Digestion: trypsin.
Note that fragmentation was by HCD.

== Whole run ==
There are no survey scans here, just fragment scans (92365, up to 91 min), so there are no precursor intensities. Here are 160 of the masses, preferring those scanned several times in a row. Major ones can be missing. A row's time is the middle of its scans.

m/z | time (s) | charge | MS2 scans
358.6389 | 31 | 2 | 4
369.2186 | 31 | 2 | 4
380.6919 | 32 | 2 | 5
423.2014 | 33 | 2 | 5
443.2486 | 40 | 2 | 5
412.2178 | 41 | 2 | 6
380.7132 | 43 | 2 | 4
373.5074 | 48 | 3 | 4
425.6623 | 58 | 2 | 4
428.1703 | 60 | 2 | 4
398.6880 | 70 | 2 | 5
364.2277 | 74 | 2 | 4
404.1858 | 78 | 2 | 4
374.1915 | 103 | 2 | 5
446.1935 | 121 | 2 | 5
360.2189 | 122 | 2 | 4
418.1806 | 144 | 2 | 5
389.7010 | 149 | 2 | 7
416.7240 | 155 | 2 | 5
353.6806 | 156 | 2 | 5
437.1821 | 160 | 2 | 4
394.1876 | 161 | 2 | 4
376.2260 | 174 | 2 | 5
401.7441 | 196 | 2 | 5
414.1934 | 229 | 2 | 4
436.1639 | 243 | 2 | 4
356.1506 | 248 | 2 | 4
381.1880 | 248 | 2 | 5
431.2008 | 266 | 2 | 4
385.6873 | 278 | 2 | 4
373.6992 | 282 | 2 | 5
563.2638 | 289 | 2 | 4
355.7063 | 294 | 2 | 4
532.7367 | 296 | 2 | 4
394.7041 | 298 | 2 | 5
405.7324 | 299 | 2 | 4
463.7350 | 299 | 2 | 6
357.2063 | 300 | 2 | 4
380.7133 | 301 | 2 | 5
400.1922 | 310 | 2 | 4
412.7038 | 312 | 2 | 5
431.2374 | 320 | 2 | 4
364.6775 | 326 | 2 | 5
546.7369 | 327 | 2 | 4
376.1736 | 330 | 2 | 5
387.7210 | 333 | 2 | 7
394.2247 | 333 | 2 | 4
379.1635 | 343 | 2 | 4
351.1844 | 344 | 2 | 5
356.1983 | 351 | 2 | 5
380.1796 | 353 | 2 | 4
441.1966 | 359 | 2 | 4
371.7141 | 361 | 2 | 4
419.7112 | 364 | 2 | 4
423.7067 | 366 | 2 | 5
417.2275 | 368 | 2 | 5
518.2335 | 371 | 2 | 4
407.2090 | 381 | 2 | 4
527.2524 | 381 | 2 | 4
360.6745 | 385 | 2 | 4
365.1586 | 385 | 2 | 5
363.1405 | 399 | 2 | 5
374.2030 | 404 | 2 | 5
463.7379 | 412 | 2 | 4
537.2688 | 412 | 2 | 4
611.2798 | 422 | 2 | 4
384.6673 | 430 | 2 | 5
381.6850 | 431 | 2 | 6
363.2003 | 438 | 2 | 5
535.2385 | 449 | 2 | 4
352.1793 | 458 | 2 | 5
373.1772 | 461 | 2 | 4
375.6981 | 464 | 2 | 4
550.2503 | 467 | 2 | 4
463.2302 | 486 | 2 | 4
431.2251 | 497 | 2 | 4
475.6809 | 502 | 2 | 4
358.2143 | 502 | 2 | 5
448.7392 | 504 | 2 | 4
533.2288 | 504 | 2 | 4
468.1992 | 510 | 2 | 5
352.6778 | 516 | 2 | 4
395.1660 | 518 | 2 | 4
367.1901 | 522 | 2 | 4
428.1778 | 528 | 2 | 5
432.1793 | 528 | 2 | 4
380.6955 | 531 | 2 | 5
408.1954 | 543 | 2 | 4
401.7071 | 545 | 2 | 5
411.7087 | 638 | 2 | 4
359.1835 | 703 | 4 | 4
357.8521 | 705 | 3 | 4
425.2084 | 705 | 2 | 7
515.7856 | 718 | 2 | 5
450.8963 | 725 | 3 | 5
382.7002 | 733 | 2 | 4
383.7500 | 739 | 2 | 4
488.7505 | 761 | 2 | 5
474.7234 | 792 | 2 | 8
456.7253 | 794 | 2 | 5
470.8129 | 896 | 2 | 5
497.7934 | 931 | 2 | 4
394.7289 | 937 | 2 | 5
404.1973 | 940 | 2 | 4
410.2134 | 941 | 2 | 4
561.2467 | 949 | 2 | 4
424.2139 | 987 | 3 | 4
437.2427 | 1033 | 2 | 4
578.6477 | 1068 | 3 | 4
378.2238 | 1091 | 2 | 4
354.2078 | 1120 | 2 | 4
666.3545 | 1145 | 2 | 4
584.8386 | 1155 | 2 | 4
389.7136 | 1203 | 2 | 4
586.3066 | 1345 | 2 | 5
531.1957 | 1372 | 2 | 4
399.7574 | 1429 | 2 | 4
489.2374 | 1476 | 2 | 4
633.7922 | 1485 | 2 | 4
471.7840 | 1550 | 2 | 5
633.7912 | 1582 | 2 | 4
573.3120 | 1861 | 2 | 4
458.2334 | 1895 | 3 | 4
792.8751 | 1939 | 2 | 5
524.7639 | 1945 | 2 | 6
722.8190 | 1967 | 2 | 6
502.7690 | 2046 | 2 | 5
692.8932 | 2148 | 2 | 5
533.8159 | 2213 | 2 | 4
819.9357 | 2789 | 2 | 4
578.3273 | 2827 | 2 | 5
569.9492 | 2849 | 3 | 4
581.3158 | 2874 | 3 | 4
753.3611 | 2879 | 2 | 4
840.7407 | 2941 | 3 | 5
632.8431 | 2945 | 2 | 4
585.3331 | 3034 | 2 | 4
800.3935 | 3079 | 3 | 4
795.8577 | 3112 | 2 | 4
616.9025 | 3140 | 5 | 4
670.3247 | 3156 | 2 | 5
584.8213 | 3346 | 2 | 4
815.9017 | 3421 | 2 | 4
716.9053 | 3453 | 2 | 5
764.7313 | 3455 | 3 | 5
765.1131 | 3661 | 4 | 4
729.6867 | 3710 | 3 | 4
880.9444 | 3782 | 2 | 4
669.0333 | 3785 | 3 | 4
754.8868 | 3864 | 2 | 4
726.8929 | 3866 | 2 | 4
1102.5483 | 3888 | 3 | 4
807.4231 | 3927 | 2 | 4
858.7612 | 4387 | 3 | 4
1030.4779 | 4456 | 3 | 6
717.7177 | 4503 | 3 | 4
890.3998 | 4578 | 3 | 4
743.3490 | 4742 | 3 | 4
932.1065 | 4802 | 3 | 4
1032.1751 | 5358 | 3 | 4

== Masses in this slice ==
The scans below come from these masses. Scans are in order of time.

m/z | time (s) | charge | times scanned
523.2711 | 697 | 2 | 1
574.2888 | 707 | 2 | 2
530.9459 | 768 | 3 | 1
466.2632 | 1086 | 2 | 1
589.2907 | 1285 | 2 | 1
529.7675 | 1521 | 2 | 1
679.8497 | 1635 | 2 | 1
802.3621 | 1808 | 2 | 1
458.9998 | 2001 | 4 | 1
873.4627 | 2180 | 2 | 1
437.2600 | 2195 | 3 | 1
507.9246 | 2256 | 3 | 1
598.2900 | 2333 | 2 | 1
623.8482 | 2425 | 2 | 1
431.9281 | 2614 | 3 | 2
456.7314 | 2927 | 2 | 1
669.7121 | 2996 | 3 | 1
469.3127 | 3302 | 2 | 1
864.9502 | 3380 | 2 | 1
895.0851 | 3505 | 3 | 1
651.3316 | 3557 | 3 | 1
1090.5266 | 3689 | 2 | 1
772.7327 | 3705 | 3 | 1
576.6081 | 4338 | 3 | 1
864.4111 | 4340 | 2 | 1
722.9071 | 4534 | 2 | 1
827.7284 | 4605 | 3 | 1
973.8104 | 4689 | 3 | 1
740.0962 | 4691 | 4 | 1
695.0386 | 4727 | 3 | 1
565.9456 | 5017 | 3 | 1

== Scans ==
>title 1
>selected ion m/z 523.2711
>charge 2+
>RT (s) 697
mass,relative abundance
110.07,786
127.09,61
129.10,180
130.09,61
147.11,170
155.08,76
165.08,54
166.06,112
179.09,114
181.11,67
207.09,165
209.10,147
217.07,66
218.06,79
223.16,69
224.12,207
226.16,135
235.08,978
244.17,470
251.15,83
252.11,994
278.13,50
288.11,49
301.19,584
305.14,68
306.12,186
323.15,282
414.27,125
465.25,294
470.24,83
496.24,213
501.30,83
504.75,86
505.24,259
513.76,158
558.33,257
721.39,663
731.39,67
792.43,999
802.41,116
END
First choice: no reliable match
Part of the spectrum fits: NHAYGSLGPK (2+), giving 147.11 = y1, 244.17 = y2, 252.11 = b2, 301.19 = y3, 323.15 = b3, 414.27 = y4, 501.30 = y5, 558.33 = y6, 721.39 = y7, 792.43 = y8

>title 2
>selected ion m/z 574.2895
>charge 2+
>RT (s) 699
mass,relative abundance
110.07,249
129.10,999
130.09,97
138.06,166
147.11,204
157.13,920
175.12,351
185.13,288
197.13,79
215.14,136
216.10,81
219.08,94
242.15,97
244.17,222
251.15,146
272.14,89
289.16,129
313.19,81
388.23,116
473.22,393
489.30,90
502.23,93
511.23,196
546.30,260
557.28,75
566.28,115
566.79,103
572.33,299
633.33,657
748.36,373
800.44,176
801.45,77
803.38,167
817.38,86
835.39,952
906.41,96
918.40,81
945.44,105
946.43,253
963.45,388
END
First choice: ALQSDSGTVNR
Confidence: 99%
Runners-up: none close
Ions assigned: 157.13 = a2, 175.12 = y1, 185.13 = b2, 216.10 = int QS, 242.15 = int LQ, 272.14 = y2-NH3, 289.16 = y2, 313.19 = b3, 388.23 = y3, 473.22 = y9-H2O++, 546.30 = y5, 633.33 = y6, 748.36 = y7, 817.38 = y8-H2O, 835.39 = y8, 945.44 = y9-H2O, 946.43 = y9-NH3, 963.45 = y9

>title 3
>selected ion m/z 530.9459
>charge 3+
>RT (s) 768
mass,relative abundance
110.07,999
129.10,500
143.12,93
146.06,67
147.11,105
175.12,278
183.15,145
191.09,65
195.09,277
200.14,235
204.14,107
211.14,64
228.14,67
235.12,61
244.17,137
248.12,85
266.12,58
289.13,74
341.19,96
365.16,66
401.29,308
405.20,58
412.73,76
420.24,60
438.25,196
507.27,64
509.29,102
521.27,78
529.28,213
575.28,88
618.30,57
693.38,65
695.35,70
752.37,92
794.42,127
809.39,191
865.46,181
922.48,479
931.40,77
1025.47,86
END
First choice: NLKPISEGGGEAPHGK
Confidence: 99%
Runners-up: none close
Ions assigned: 110.07 = immonium H, 129.10 = y1-H2O, 147.11 = y1, 183.15 = int PI-CO, 200.14 = a2, 204.14 = y2, 211.14 = int PI, 228.14 = b2, 235.12 = int PH, 341.19 = y3, 405.20 = y9++, 420.24 = b8++, 438.25 = y4, 509.29 = y5, 618.30 = y13++, 695.35 = y7, 752.37 = y8, 809.39 = y9, 1025.47 = y11
Likely interfering peptide: HGATSVGQFR (2+), giving 175.12 = y1, 195.09 = b2, 266.12 = b3, 507.27 = y4, 693.38 = y6, 794.42 = y7, 865.46 = y8, 922.48 = y9

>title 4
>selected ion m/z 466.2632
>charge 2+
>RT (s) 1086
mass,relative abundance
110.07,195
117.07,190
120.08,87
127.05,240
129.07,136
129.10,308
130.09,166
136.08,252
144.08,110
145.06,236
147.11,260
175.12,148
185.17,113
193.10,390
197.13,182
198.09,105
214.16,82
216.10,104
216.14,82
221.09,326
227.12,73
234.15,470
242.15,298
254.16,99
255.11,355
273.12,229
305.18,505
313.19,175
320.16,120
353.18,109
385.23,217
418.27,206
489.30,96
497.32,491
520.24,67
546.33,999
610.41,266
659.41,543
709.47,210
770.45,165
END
First choice: GSQLGAIASK
Confidence: 99%
Runners-up: none close
Ions assigned: 117.07 = a2, 127.05 = b2-H2O, 129.07 = int GA, 129.10 = y1-H2O, 130.09 = y1-NH3, 145.06 = b2, 147.11 = y1, 198.09 = int SQ-H2O, 214.16 = int QL-CO, 216.10 = int SQ, 216.14 = y2-H2O, 234.15 = y2, 242.15 = int QL, 255.11 = b3-H2O, 273.12 = b3, 305.18 = y3, 313.19 = int GAIA, 385.23 = y8-H2O++, 418.27 = y4, 489.30 = y5, 546.33 = y6, 659.41 = y7, 770.45 = y8-NH3

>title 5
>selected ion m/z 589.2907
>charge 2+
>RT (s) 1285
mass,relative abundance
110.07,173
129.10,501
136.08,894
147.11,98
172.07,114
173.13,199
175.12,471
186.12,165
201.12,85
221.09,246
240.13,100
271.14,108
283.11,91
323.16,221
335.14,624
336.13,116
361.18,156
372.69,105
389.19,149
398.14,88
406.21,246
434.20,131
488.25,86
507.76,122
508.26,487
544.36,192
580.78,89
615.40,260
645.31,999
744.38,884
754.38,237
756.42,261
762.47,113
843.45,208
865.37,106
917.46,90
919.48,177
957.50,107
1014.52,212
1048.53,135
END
First choice: YGNVVHFGER
Confidence: 99%
Runners-up: none close
Ions assigned: 110.07 = immonium H, 136.08 = immonium Y, 172.07 = int GN, 175.12 = y1, 221.09 = b2, 271.14 = int GNV, 323.16 = y5++, 335.14 = b3, 361.18 = y3, 372.69 = y6++, 406.21 = a4, 434.20 = b4, 507.76 = y9++, 508.26 = y4, 580.78 = parent-NH3++, 645.31 = y5, 744.38 = y6, 843.45 = y7, 957.50 = y8, 1014.52 = y9

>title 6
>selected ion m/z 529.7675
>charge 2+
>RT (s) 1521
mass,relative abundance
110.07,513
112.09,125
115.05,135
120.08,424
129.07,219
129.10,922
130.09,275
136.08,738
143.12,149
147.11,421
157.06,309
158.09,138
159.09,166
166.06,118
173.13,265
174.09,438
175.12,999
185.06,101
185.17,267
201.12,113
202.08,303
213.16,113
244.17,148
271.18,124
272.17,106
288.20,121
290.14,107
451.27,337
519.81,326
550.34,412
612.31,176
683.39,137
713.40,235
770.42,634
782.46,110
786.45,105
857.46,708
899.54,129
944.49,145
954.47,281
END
First choice: NSSGYVYLR
Confidence: 99%
Runners-up: none close
Ions assigned: 112.09 = immonium R-NH3, 136.08 = immonium Y, 158.09 = y1-NH3, 174.09 = a2, 175.12 = y1, 185.06 = b2-NH3, 202.08 = b2, 271.18 = y2-NH3, 288.20 = y2, 451.27 = y3, 550.34 = y4, 713.40 = y5, 770.42 = y6, 857.46 = y7, 944.49 = y8
Likely interfering peptide: RLGLENVVR (2+), giving 683.39 = b6, 782.46 = b7, 786.45 = y7, 899.54 = y8

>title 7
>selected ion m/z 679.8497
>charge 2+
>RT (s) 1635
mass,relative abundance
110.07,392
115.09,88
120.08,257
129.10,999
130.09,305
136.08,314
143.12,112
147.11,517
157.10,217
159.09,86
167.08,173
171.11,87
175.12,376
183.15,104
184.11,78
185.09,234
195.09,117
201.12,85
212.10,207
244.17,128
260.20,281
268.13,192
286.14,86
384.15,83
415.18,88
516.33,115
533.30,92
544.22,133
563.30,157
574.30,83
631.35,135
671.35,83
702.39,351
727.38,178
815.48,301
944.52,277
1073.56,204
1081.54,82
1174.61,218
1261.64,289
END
First choice: PSTEEIADRVNK
Confidence: 99%
Runners-up: none close
Ions assigned: 129.10 = y1-H2O, 130.09 = y1-NH3, 147.11 = y1, 157.10 = a2, 167.08 = b2-H2O, 185.09 = b2, 268.13 = b3-H2O, 286.14 = b3, 415.18 = b4, 516.33 = y4, 544.22 = b5, 671.35 = parent-NH3++, 702.39 = y6, 815.48 = y7, 944.52 = y8, 1073.56 = y9, 1174.61 = y10, 1261.64 = y11

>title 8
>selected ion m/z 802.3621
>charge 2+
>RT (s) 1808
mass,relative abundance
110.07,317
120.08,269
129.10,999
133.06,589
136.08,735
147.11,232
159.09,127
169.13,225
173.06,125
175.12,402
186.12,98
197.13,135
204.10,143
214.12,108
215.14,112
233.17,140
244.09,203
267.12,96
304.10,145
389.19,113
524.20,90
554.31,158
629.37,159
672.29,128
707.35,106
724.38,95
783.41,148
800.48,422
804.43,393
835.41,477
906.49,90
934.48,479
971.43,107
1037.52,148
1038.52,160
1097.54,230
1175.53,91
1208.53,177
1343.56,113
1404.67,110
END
First choice: IIHDNGGQVYMDGAN
Confidence: 90%
Runners-up: none close
Ions assigned: 110.07 = immonium H, 133.06 = y1, 136.08 = immonium Y, 204.10 = y2, 244.09 = y3-NH3, 304.10 = int MDG, 707.35 = b7, 835.41 = b8, 934.48 = b9, 1097.54 = b10

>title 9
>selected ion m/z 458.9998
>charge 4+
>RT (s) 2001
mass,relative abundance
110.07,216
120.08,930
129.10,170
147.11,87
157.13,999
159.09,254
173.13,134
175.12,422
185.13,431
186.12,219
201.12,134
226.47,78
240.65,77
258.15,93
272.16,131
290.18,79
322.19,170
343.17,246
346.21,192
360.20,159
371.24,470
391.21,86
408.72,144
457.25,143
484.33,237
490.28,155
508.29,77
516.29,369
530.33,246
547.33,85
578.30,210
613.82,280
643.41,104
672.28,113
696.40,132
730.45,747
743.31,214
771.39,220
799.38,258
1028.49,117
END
First choice: ALHSVVAGMRDPDLPVR
Confidence: 99%
Runners-up: none close
Ions assigned: 110.07 = immonium H, 157.13 = a2, 175.12 = y1, 185.13 = b2, 186.12 = y3++, 322.19 = b3, 371.24 = y3, 391.21 = b4-H2O, 484.33 = y4, 490.28 = b5-H2O, 508.29 = b5, 578.30 = y10++, 613.82 = y11++, 696.40 = y6

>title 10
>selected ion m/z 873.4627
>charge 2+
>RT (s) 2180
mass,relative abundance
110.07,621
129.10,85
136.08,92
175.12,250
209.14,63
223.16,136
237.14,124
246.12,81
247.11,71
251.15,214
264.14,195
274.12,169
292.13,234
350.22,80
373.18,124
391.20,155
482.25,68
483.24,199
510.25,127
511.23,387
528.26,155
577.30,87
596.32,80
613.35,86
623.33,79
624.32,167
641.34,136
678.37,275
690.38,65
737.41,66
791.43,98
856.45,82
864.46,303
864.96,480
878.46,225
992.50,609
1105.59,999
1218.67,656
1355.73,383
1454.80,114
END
First choice: QYVHLLNSTLTATER
Confidence: 99%
Runners-up: none close
Ions assigned: 110.07 = immonium H, 136.08 = immonium Y, 175.12 = y1, 209.14 = int VH-CO, 223.16 = int HL-CO, 237.14 = int VH, 251.15 = int HL, 264.14 = a2, 274.12 = b2-H2O, 292.13 = b2, 350.22 = int VHL, 373.18 = b3-H2O, 391.20 = b3, 510.25 = b4-H2O, 511.23 = b4-NH3, 528.26 = b4, 577.30 = y5, 613.35 = a5, 623.33 = b5-H2O, 624.32 = b5-NH3, 641.34 = b5, 678.37 = y12++, 690.38 = y6, 737.41 = b6-NH3, 791.43 = y7, 864.46 = parent-H2O++, 864.96 = parent-NH3++, 878.46 = y8, 992.50 = y9, 1105.59 = y10, 1218.67 = y11, 1355.73 = y12, 1454.80 = y13

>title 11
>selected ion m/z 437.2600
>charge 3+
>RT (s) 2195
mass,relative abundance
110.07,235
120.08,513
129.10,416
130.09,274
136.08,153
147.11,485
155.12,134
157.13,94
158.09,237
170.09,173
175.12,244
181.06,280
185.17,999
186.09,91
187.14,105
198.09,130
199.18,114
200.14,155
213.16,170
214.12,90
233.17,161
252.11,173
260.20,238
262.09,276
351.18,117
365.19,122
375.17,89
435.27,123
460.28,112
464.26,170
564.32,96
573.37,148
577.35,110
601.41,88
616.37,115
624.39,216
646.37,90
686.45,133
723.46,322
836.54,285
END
First choice: LVNM[Oxidation]LVNHILK
Confidence: 99%
Runners-up: none close
Ions assigned: 110.07 = immonium H, 129.10 = y1-H2O, 130.09 = y1-NH3, 147.11 = y1, 185.17 = a2, 187.14 = y3++, 213.16 = b2, 214.12 = int VN, 252.11 = int NH, 260.20 = y2, 262.09 = int NM[Oxidation], 351.18 = int VNH, 375.17 = int NM[Oxidation]L, 464.26 = int LVNH, 624.39 = y5, 723.46 = y6, 836.54 = y7

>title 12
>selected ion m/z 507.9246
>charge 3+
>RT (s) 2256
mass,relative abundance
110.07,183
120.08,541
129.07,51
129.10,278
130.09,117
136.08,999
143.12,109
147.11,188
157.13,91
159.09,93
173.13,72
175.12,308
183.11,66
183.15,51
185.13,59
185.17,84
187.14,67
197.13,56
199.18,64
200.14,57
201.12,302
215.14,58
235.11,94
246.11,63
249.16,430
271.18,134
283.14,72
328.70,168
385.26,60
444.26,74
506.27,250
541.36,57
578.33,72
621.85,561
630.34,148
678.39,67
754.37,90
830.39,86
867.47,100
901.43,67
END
First choice: unknown

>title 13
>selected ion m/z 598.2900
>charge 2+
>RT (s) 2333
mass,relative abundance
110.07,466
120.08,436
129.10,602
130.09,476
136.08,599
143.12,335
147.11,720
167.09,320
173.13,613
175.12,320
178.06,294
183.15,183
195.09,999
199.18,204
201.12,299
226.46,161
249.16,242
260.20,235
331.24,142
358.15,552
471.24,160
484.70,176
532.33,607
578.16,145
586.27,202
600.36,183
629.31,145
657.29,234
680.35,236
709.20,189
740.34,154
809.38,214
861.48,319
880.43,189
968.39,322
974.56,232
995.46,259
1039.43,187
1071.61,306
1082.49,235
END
First choice: LSDAESMMALK
Confidence: 99%
Runners-up: none close
Ions assigned: 129.10 = y1-H2O, 130.09 = y1-NH3, 147.11 = y1, 173.13 = a2, 201.12 = b2, 260.20 = y2, 331.24 = y3, 680.35 = y6, 880.43 = y8, 995.46 = y9, 1082.49 = y10

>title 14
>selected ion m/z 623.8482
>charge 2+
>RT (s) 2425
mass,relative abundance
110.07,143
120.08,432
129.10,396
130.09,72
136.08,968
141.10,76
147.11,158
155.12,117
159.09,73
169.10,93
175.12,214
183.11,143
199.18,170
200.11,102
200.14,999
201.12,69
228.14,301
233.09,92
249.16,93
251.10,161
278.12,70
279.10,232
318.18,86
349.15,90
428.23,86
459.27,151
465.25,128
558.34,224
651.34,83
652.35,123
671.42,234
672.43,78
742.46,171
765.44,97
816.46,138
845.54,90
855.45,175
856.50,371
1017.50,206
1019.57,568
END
First choice: NIYNALVVQGR
Confidence: 99%
Runners-up: none close
Ions assigned: 136.08 = immonium Y, 175.12 = y1, 200.14 = a2, 228.14 = b2, 278.12 = int YN, 349.15 = int YNA, 459.27 = y4, 558.34 = y5, 671.42 = y6, 742.46 = y7, 856.50 = y8, 1019.57 = y9

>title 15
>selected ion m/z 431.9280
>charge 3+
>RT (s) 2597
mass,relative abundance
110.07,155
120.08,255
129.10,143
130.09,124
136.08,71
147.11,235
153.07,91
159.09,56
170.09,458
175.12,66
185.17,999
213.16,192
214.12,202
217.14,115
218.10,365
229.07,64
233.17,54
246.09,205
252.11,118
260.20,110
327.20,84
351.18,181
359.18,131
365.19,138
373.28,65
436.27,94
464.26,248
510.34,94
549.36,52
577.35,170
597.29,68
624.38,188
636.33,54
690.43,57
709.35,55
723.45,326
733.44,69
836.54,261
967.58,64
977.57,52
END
Against scan 11, this peptide measures about 16.00 Da lighter. Recurring here: that scan's b2, y1, y2, y5, y6 and y7.
First choice: LVNMLVNHILK
Confidence: 99%
Runners-up: none close
Ions assigned: 110.07 = immonium H, 129.10 = y1-H2O, 130.09 = y1-NH3, 147.11 = y1, 185.17 = a2, 213.16 = b2, 214.12 = int VN, 218.10 = int NM-CO, 246.09 = int NM, 252.11 = int NH, 260.20 = y2, 327.20 = b3, 351.18 = int VNH, 359.18 = int NML, 365.19 = int NHI, 373.28 = y3, 464.26 = int LVNH, 510.34 = y4, 624.38 = y5, 723.45 = y6, 836.54 = y7, 967.58 = y8

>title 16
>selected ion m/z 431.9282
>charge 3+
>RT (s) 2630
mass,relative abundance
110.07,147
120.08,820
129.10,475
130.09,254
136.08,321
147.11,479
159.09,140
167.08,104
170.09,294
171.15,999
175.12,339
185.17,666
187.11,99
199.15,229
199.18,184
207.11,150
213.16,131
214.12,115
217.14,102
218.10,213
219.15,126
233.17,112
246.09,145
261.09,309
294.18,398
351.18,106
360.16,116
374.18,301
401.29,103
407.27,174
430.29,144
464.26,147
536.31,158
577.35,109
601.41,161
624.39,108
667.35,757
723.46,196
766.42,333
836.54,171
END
Same precursor as scan 15. Recurring here: that scan's b2, y1, y5, y6 and y7.
First choice: LVNMLVNHILK
Confidence: 99%
Runners-up: none close
Ions assigned: 110.07 = immonium H, 129.10 = y1-H2O, 130.09 = y1-NH3, 147.11 = y1, 185.17 = a2, 213.16 = b2, 351.18 = int VNH, 464.26 = int LVNH, 624.39 = y5, 723.46 = y6, 836.54 = y7

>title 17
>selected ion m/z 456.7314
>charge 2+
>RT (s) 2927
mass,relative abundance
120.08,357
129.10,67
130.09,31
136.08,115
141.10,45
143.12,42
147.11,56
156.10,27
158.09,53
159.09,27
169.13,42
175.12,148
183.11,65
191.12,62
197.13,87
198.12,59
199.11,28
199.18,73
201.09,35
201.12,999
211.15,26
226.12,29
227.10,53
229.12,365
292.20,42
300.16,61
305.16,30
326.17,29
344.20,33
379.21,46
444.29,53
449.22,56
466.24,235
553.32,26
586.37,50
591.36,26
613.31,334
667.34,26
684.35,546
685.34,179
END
First choice: DLAFSGFR
Confidence: 98%
Runners-up: none close
Ions assigned: 120.08 = immonium F, 158.09 = y1-NH3, 175.12 = y1, 201.12 = a2, 229.12 = b2, 300.16 = b3, 305.16 = y2-NH3, 379.21 = y3, 449.22 = y4-NH3, 466.24 = y4, 613.31 = y5, 684.35 = y6

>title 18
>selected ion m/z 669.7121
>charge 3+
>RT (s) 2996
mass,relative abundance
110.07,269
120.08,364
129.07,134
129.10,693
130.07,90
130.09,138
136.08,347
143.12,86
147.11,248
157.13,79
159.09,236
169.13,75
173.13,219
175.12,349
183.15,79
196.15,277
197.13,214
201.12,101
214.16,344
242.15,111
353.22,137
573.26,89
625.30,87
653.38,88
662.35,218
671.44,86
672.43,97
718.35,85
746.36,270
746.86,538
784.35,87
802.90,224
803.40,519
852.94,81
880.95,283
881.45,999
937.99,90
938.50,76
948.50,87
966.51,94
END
First choice: IAARPGSPESLQQLVEIAK
Confidence: 60%
Runners-up: none close
Ions assigned: 129.10 = y1-H2O, 130.09 = y1-NH3, 147.11 = y1, 157.13 = a2, 201.12 = y2-NH3, 653.38 = b7, 672.43 = y6, 938.50 = y18-H2O++, 948.50 = b10-H2O, 966.51 = b10

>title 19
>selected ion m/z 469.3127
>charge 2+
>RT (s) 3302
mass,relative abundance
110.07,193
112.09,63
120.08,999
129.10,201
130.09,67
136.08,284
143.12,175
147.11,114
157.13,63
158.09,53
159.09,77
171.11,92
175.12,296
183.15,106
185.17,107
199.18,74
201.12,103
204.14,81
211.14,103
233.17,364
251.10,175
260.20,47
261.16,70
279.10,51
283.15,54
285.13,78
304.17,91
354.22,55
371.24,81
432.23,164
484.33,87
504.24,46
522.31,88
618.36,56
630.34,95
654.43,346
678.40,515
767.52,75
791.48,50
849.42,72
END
First choice: GLIGILPVR
Confidence: 99%
Runners-up: none close
Ions assigned: 112.09 = immonium R-NH3, 143.12 = a2, 158.09 = y1-NH3, 171.11 = b2, 175.12 = y1, 371.24 = y3, 484.33 = y4, 654.43 = y6, 767.52 = y7

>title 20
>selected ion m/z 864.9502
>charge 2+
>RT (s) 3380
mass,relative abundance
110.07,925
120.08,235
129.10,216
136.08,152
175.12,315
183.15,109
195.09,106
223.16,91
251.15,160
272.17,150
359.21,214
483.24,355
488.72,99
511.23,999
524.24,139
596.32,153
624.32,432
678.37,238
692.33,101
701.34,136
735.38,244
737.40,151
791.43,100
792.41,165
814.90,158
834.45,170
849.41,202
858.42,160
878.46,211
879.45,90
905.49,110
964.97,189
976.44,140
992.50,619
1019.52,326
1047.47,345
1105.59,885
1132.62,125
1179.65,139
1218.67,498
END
Relative to scan 10, this peptide measures about 17.03 Da lighter. Recurring here: scan 10's y1, y7, y8, y9, y10, y11 and y12++. Shifted by that mass: scan 10's b4 to 511.23, b5 to 624.32.
First choice: [Gln->pyro-Glu]-QYVHLLNSTLTATER
Confidence: 99%
Runners-up: none close
Ions assigned: 110.07 = immonium H, 136.08 = immonium Y, 175.12 = y1, 223.16 = int HL-CO, 251.15 = int HL, 483.24 = a4, 511.23 = b4, 596.32 = a5, 624.32 = b5, 678.37 = y12++, 737.40 = b6, 791.43 = y7, 878.46 = y8, 992.50 = y9, 1105.59 = y10, 1218.67 = y11
Likely interfering peptide: RSAEYMTHAPLGSLNSVGGVATEINAVNYVSPR (4+), giving 272.17 = y2, 359.21 = y3, 735.38 = y6, 834.45 = y7, 976.44 = b8, 1047.47 = b9, 1132.62 = y10

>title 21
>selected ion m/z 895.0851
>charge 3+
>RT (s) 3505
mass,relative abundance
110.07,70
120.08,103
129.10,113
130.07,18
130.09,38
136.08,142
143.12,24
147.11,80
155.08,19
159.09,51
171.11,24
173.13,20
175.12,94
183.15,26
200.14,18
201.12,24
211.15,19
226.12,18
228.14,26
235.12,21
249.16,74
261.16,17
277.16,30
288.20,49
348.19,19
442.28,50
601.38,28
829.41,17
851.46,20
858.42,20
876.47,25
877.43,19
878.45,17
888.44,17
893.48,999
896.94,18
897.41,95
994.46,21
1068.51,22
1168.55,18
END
First choice: YIAAEFGSWASFRPQYMTGSGNNK at M+1
Confidence: 90%
Runners-up: none close
Ions assigned: 120.08 = immonium F, 129.10 = y1-H2O, 130.09 = y1-NH3, 136.08 = immonium Y, 147.11 = y1, 159.09 = immonium W, 249.16 = a2, 261.16 = y2, 277.16 = b2, 348.19 = b3, 829.41 = y15++, 994.46 = y18++

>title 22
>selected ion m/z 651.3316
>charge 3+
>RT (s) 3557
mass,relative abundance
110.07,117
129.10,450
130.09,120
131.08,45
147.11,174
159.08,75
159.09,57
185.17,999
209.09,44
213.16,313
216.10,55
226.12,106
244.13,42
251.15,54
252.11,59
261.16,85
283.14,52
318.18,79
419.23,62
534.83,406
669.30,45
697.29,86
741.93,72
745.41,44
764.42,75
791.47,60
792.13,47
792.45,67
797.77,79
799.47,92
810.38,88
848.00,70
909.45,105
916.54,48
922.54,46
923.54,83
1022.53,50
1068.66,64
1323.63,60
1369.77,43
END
First choice: not identified

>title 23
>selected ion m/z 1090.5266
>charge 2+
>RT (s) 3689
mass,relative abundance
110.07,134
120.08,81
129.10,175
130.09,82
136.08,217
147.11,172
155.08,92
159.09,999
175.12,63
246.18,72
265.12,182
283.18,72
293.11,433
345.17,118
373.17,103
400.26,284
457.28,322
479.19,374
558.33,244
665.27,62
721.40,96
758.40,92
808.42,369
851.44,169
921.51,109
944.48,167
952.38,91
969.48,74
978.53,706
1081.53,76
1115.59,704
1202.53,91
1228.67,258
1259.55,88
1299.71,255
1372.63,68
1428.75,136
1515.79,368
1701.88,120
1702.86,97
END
First choice: YEWWSEALHGISYTGPGVK
Confidence: 99%
Runners-up: none close
Ions assigned: 110.07 = immonium H, 129.10 = y1-H2O, 130.09 = y1-NH3, 136.08 = immonium Y, 147.11 = y1, 155.08 = int GP, 159.09 = immonium W, 246.18 = y2, 265.12 = a2, 293.11 = b2, 345.17 = int WW-CO, 373.17 = int WW, 400.26 = y4, 457.28 = y5, 479.19 = b3, 558.33 = y6, 665.27 = b4, 721.40 = y7, 758.40 = y15++, 808.42 = y8, 851.44 = y16++, 921.51 = y9, 944.48 = y17++, 952.38 = b7, 978.53 = y10, 1081.53 = parent-H2O++, 1115.59 = y11, 1202.53 = b9, 1228.67 = y12, 1259.55 = b10, 1299.71 = y13, 1372.63 = b11, 1428.75 = y14, 1515.79 = y15, 1701.88 = y16

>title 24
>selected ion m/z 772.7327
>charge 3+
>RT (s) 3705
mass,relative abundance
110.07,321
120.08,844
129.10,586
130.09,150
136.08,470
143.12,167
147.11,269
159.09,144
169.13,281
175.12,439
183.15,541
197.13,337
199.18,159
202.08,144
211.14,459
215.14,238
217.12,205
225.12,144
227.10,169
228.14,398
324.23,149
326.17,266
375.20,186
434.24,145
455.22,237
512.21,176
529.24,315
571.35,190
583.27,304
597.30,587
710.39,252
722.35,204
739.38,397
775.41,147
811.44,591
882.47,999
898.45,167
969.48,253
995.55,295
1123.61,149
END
First choice: QSQANPLPVEEQIATIYTGTR
Confidence: 99%
Runners-up: none close
Ions assigned: 136.08 = immonium Y, 169.13 = int PV-CO, 175.12 = y1, 183.15 = int PL-CO, 197.13 = int PV, 211.14 = int PL, 215.14 = int TI, 326.17 = int PVE, 434.24 = y4, 455.22 = int PVEE, 512.21 = b5-NH3, 529.24 = b5, 583.27 = int PVEEQ, 597.30 = y5, 710.39 = y6, 722.35 = b7-NH3, 739.38 = b7, 811.44 = y7, 882.47 = y8, 995.55 = y9, 1123.61 = y10

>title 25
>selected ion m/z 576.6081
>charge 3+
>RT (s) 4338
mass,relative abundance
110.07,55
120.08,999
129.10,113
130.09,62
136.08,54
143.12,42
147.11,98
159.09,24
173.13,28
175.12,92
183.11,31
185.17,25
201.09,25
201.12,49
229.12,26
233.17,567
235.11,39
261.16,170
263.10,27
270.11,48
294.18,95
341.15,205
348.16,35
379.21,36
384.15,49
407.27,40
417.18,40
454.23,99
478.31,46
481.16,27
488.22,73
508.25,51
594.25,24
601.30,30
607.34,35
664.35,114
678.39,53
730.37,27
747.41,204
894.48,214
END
First choice: M[Oxidation]M[Oxidation]WLIDELGVEGFR
Confidence: 90%
Runners-up: none close
Ions assigned: 120.08 = immonium F, 159.09 = immonium W, 175.12 = y1, 379.21 = y3, 481.16 = b3, 508.25 = y4, 594.25 = b4, 664.35 = y6

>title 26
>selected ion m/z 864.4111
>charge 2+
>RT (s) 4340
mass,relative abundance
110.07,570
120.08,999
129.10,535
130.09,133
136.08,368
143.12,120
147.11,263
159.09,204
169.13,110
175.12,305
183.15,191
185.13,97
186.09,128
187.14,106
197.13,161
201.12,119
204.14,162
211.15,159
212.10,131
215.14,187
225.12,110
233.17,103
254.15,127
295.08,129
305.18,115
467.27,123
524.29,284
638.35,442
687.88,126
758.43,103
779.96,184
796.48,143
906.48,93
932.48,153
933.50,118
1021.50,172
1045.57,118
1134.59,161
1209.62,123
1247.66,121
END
First choice: M[Oxidation]M[Oxidation]WLIDELGVEGFR
Confidence: 90%
Runners-up: none close
Ions assigned: 120.08 = immonium F, 159.09 = immonium W, 175.12 = y1, 295.08 = b2, 906.48 = y8, 1021.50 = y9, 1134.59 = y10, 1247.66 = y11

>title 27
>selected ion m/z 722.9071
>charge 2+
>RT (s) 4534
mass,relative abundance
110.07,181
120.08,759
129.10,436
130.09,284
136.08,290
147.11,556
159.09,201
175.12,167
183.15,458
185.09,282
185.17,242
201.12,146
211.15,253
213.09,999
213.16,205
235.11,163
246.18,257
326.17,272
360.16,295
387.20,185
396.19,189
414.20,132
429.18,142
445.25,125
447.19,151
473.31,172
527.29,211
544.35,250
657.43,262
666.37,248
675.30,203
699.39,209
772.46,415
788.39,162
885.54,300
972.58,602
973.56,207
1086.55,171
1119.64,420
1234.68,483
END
First choice: LPDFSLDIANIVK
Confidence: 99%
Runners-up: none close
Ions assigned: 120.08 = immonium F, 129.10 = y1-H2O, 130.09 = y1-NH3, 147.11 = y1, 183.15 = a2, 185.09 = int PD-CO, 185.17 = int IV-CO, 201.12 = int SL, 211.15 = b2, 213.09 = int PD, 213.16 = int IV, 235.11 = int FS, 246.18 = y2, 326.17 = b3, 360.16 = int PDF, 414.20 = int DIAN, 447.19 = int PDFS, 473.31 = y4, 544.35 = y5, 657.43 = y6, 666.37 = y12++, 675.30 = int PDFSLD, 772.46 = y7, 788.39 = b7, 885.54 = y8, 972.58 = y9, 1086.55 = b10, 1119.64 = y10, 1234.68 = y11

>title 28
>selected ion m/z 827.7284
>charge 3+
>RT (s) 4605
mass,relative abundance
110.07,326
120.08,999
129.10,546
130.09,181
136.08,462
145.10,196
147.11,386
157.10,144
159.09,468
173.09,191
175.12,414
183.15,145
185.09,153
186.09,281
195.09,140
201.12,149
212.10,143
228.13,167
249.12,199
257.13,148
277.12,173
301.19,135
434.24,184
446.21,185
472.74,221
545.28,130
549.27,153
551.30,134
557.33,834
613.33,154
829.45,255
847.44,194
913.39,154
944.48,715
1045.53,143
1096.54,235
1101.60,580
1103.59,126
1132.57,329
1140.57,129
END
First choice: TAMDAAFWDLNISTPNALDSTAR
Confidence: 90%
Runners-up: none close
Ions assigned: 120.08 = immonium F, 145.10 = a2, 159.09 = immonium W, 173.09 = b2, 175.12 = y1, 434.24 = y4, 472.74 = y9++, 549.27 = y5, 847.44 = y8, 944.48 = y9, 1045.53 = y10, 1132.57 = y11

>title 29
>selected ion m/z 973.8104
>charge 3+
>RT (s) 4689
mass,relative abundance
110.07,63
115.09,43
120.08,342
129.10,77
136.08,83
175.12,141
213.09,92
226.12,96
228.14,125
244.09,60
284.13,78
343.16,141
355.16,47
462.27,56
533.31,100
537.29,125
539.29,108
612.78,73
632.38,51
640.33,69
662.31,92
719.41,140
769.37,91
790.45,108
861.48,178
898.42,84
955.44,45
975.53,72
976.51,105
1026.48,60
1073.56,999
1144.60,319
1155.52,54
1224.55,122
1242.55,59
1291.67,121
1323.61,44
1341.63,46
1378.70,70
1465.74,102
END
First choice: VQDPVTEEGAESVLSSFAPDAASVASSIR
Confidence: 99%
Runners-up: none close
Ions assigned: 120.08 = immonium F, 175.12 = y1, 213.09 = int DP, 228.14 = b2, 244.09 = int QD, 284.13 = int APD, 343.16 = b3, 355.16 = int APDA, 462.27 = y4, 533.31 = y5, 537.29 = y11++, 539.29 = b5, 632.38 = y6, 640.33 = b6, 719.41 = y7, 769.37 = b7, 790.45 = y8, 861.48 = y9, 898.42 = b8, 955.44 = b9, 976.51 = y10, 1026.48 = b10, 1073.56 = y11, 1144.60 = y12, 1155.52 = b11, 1224.55 = b12-H2O, 1242.55 = b12, 1291.67 = y13, 1323.61 = b13-H2O, 1341.63 = b13, 1378.70 = y14, 1465.74 = y15

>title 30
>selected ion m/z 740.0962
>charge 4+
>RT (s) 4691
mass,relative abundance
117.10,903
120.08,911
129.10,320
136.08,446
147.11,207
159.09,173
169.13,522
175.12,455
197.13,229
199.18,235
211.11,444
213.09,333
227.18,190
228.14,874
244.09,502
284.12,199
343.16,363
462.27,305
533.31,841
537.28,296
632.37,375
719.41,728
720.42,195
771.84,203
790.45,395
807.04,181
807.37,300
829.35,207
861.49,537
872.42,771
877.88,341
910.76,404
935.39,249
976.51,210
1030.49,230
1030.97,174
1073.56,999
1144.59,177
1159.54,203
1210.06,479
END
Relative to scan 29, this peptide measures about 37.95 Da heavier. The peaks in common include that scan's y5, y6, y7, y8, y9, y10, y11 and y11++.
First choice: VQDPVTEEGAESVLSSFAPDAASVASSIR + a calcium ion in place of two protons (+37.947 Da) (site open)
Confidence: 90%
Runners-up: none close
Ions assigned: 120.08 = immonium F, 169.13 = int PV-CO, 175.12 = y1, 197.13 = int PV, 211.11 = b2-NH3, 213.09 = int DP, 228.14 = b2, 244.09 = int QD, 284.12 = int APD, 343.16 = b3, 462.27 = y4, 533.31 = y5, 537.28 = y11++, 632.37 = y6, 719.41 = y7, 790.45 = y8, 861.49 = y9, 976.51 = y10, 1030.49 = y21++, 1073.56 = y11, 1159.54 = y23++, 1210.06 = y24++

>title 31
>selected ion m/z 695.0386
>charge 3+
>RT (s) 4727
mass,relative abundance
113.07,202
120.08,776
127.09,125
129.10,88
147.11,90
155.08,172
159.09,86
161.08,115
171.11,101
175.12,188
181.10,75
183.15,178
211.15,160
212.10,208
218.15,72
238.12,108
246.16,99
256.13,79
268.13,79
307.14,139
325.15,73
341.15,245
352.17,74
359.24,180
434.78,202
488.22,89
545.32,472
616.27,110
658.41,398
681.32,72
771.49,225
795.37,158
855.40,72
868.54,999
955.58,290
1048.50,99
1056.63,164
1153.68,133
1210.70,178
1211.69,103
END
First choice: GSPNEFAGIGPTSPLLWLAR
Confidence: 99%
Runners-up: none close
Ions assigned: 120.08 = immonium F, 127.09 = int GP-CO, 155.08 = int GP, 159.09 = immonium W, 171.11 = int GI, 175.12 = y1, 183.15 = int PL-CO, 211.15 = int PL, 212.10 = int PN, 238.12 = int GPT-H2O, 246.16 = y2, 256.13 = int GPT, 341.15 = int PNE, 359.24 = y3, 434.78 = y7++, 488.22 = int PNEF, 545.32 = y4, 616.27 = int PNEFAG, 658.41 = y5, 771.49 = y6, 855.40 = b9-H2O, 868.54 = y7, 955.58 = y8, 1056.63 = y9, 1153.68 = y10, 1210.70 = y11

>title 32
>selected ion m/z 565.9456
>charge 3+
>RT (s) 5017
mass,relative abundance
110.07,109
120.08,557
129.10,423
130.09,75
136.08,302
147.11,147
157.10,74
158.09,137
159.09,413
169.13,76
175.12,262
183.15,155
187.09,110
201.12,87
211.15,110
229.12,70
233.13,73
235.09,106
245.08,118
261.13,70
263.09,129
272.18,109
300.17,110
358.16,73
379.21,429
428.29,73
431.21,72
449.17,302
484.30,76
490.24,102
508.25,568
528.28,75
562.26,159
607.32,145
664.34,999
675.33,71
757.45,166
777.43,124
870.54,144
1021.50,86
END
Relative to scan 25, the neutral mass is about 31.99 Da lighter. The peaks in common include scan 25's y1, y3, y4 and y6. Shifted by that mass: that scan's b3 to 449.17, b4 to 562.26.
First choice: MMWLIDELGVEGFR
Confidence: 99%
Runners-up: none close
Ions assigned: 120.08 = immonium F, 129.10 = int GV-CO, 157.10 = int GV, 158.09 = y1-NH3, 159.09 = immonium W, 175.12 = y1, 201.12 = int ID-CO, 229.12 = int ID, 235.09 = a2, 245.08 = b2-H2O, 263.09 = b2, 272.18 = int WL-CO, 300.17 = int WL, 358.16 = int IDE, 379.21 = y3, 431.21 = int MWL, 449.17 = b3, 490.24 = y4-H2O, 508.25 = y4, 528.28 = int WLID, 562.26 = b4, 607.32 = y5, 664.34 = y6, 675.33 = b5, 777.43 = y7, 1021.50 = y9

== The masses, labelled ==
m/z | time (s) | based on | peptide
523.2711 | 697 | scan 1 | unassigned
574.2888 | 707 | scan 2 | ALQSDSGTVNR
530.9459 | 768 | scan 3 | NLKPISEGGGEAPHGK
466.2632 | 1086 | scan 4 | GSQLGAIASK
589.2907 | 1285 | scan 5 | YGNVVHFGER
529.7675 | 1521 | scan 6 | NSSGYVYLR
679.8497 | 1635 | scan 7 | PSTEEIADRVNK
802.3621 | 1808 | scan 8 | IIHDNGGQVYMDGAN
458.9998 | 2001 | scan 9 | ALHSVVAGMRDPDLPVR
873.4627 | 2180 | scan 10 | QYVHLLNSTLTATER
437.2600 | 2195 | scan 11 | LVNM[Oxidation]LVNHILK
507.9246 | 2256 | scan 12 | unassigned
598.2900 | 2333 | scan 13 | LSDAESMMALK
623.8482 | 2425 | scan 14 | NIYNALVVQGR
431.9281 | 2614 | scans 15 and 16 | LVNMLVNHILK
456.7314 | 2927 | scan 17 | DLAFSGFR
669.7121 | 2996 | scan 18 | IAARPGSPESLQQLVEIAK (uncertain)
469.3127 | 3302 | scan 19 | GLIGILPVR
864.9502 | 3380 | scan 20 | [Gln->pyro-Glu]-QYVHLLNSTLTATER
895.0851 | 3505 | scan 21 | YIAAEFGSWASFRPQYMTGSGNNK at M+1
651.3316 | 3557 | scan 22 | unassigned
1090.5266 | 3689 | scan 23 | YEWWSEALHGISYTGPGVK
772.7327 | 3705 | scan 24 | QSQANPLPVEEQIATIYTGTR
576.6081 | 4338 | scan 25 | M[Oxidation]M[Oxidation]WLIDELGVEGFR
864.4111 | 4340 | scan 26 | M[Oxidation]M[Oxidation]WLIDELGVEGFR
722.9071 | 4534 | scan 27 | LPDFSLDIANIVK
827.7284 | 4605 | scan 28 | TAMDAAFWDLNISTPNALDSTAR
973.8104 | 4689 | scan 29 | VQDPVTEEGAESVLSSFAPDAASVASSIR
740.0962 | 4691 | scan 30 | VQDPVTEEGAESVLSSFAPDAASVASSIR with a calcium ion in place of two protons (+37.947 Da) (unlocalised)
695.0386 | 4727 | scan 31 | GSPNEFAGIGPTSPLLWLAR
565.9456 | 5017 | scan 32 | MMWLIDELGVEGFR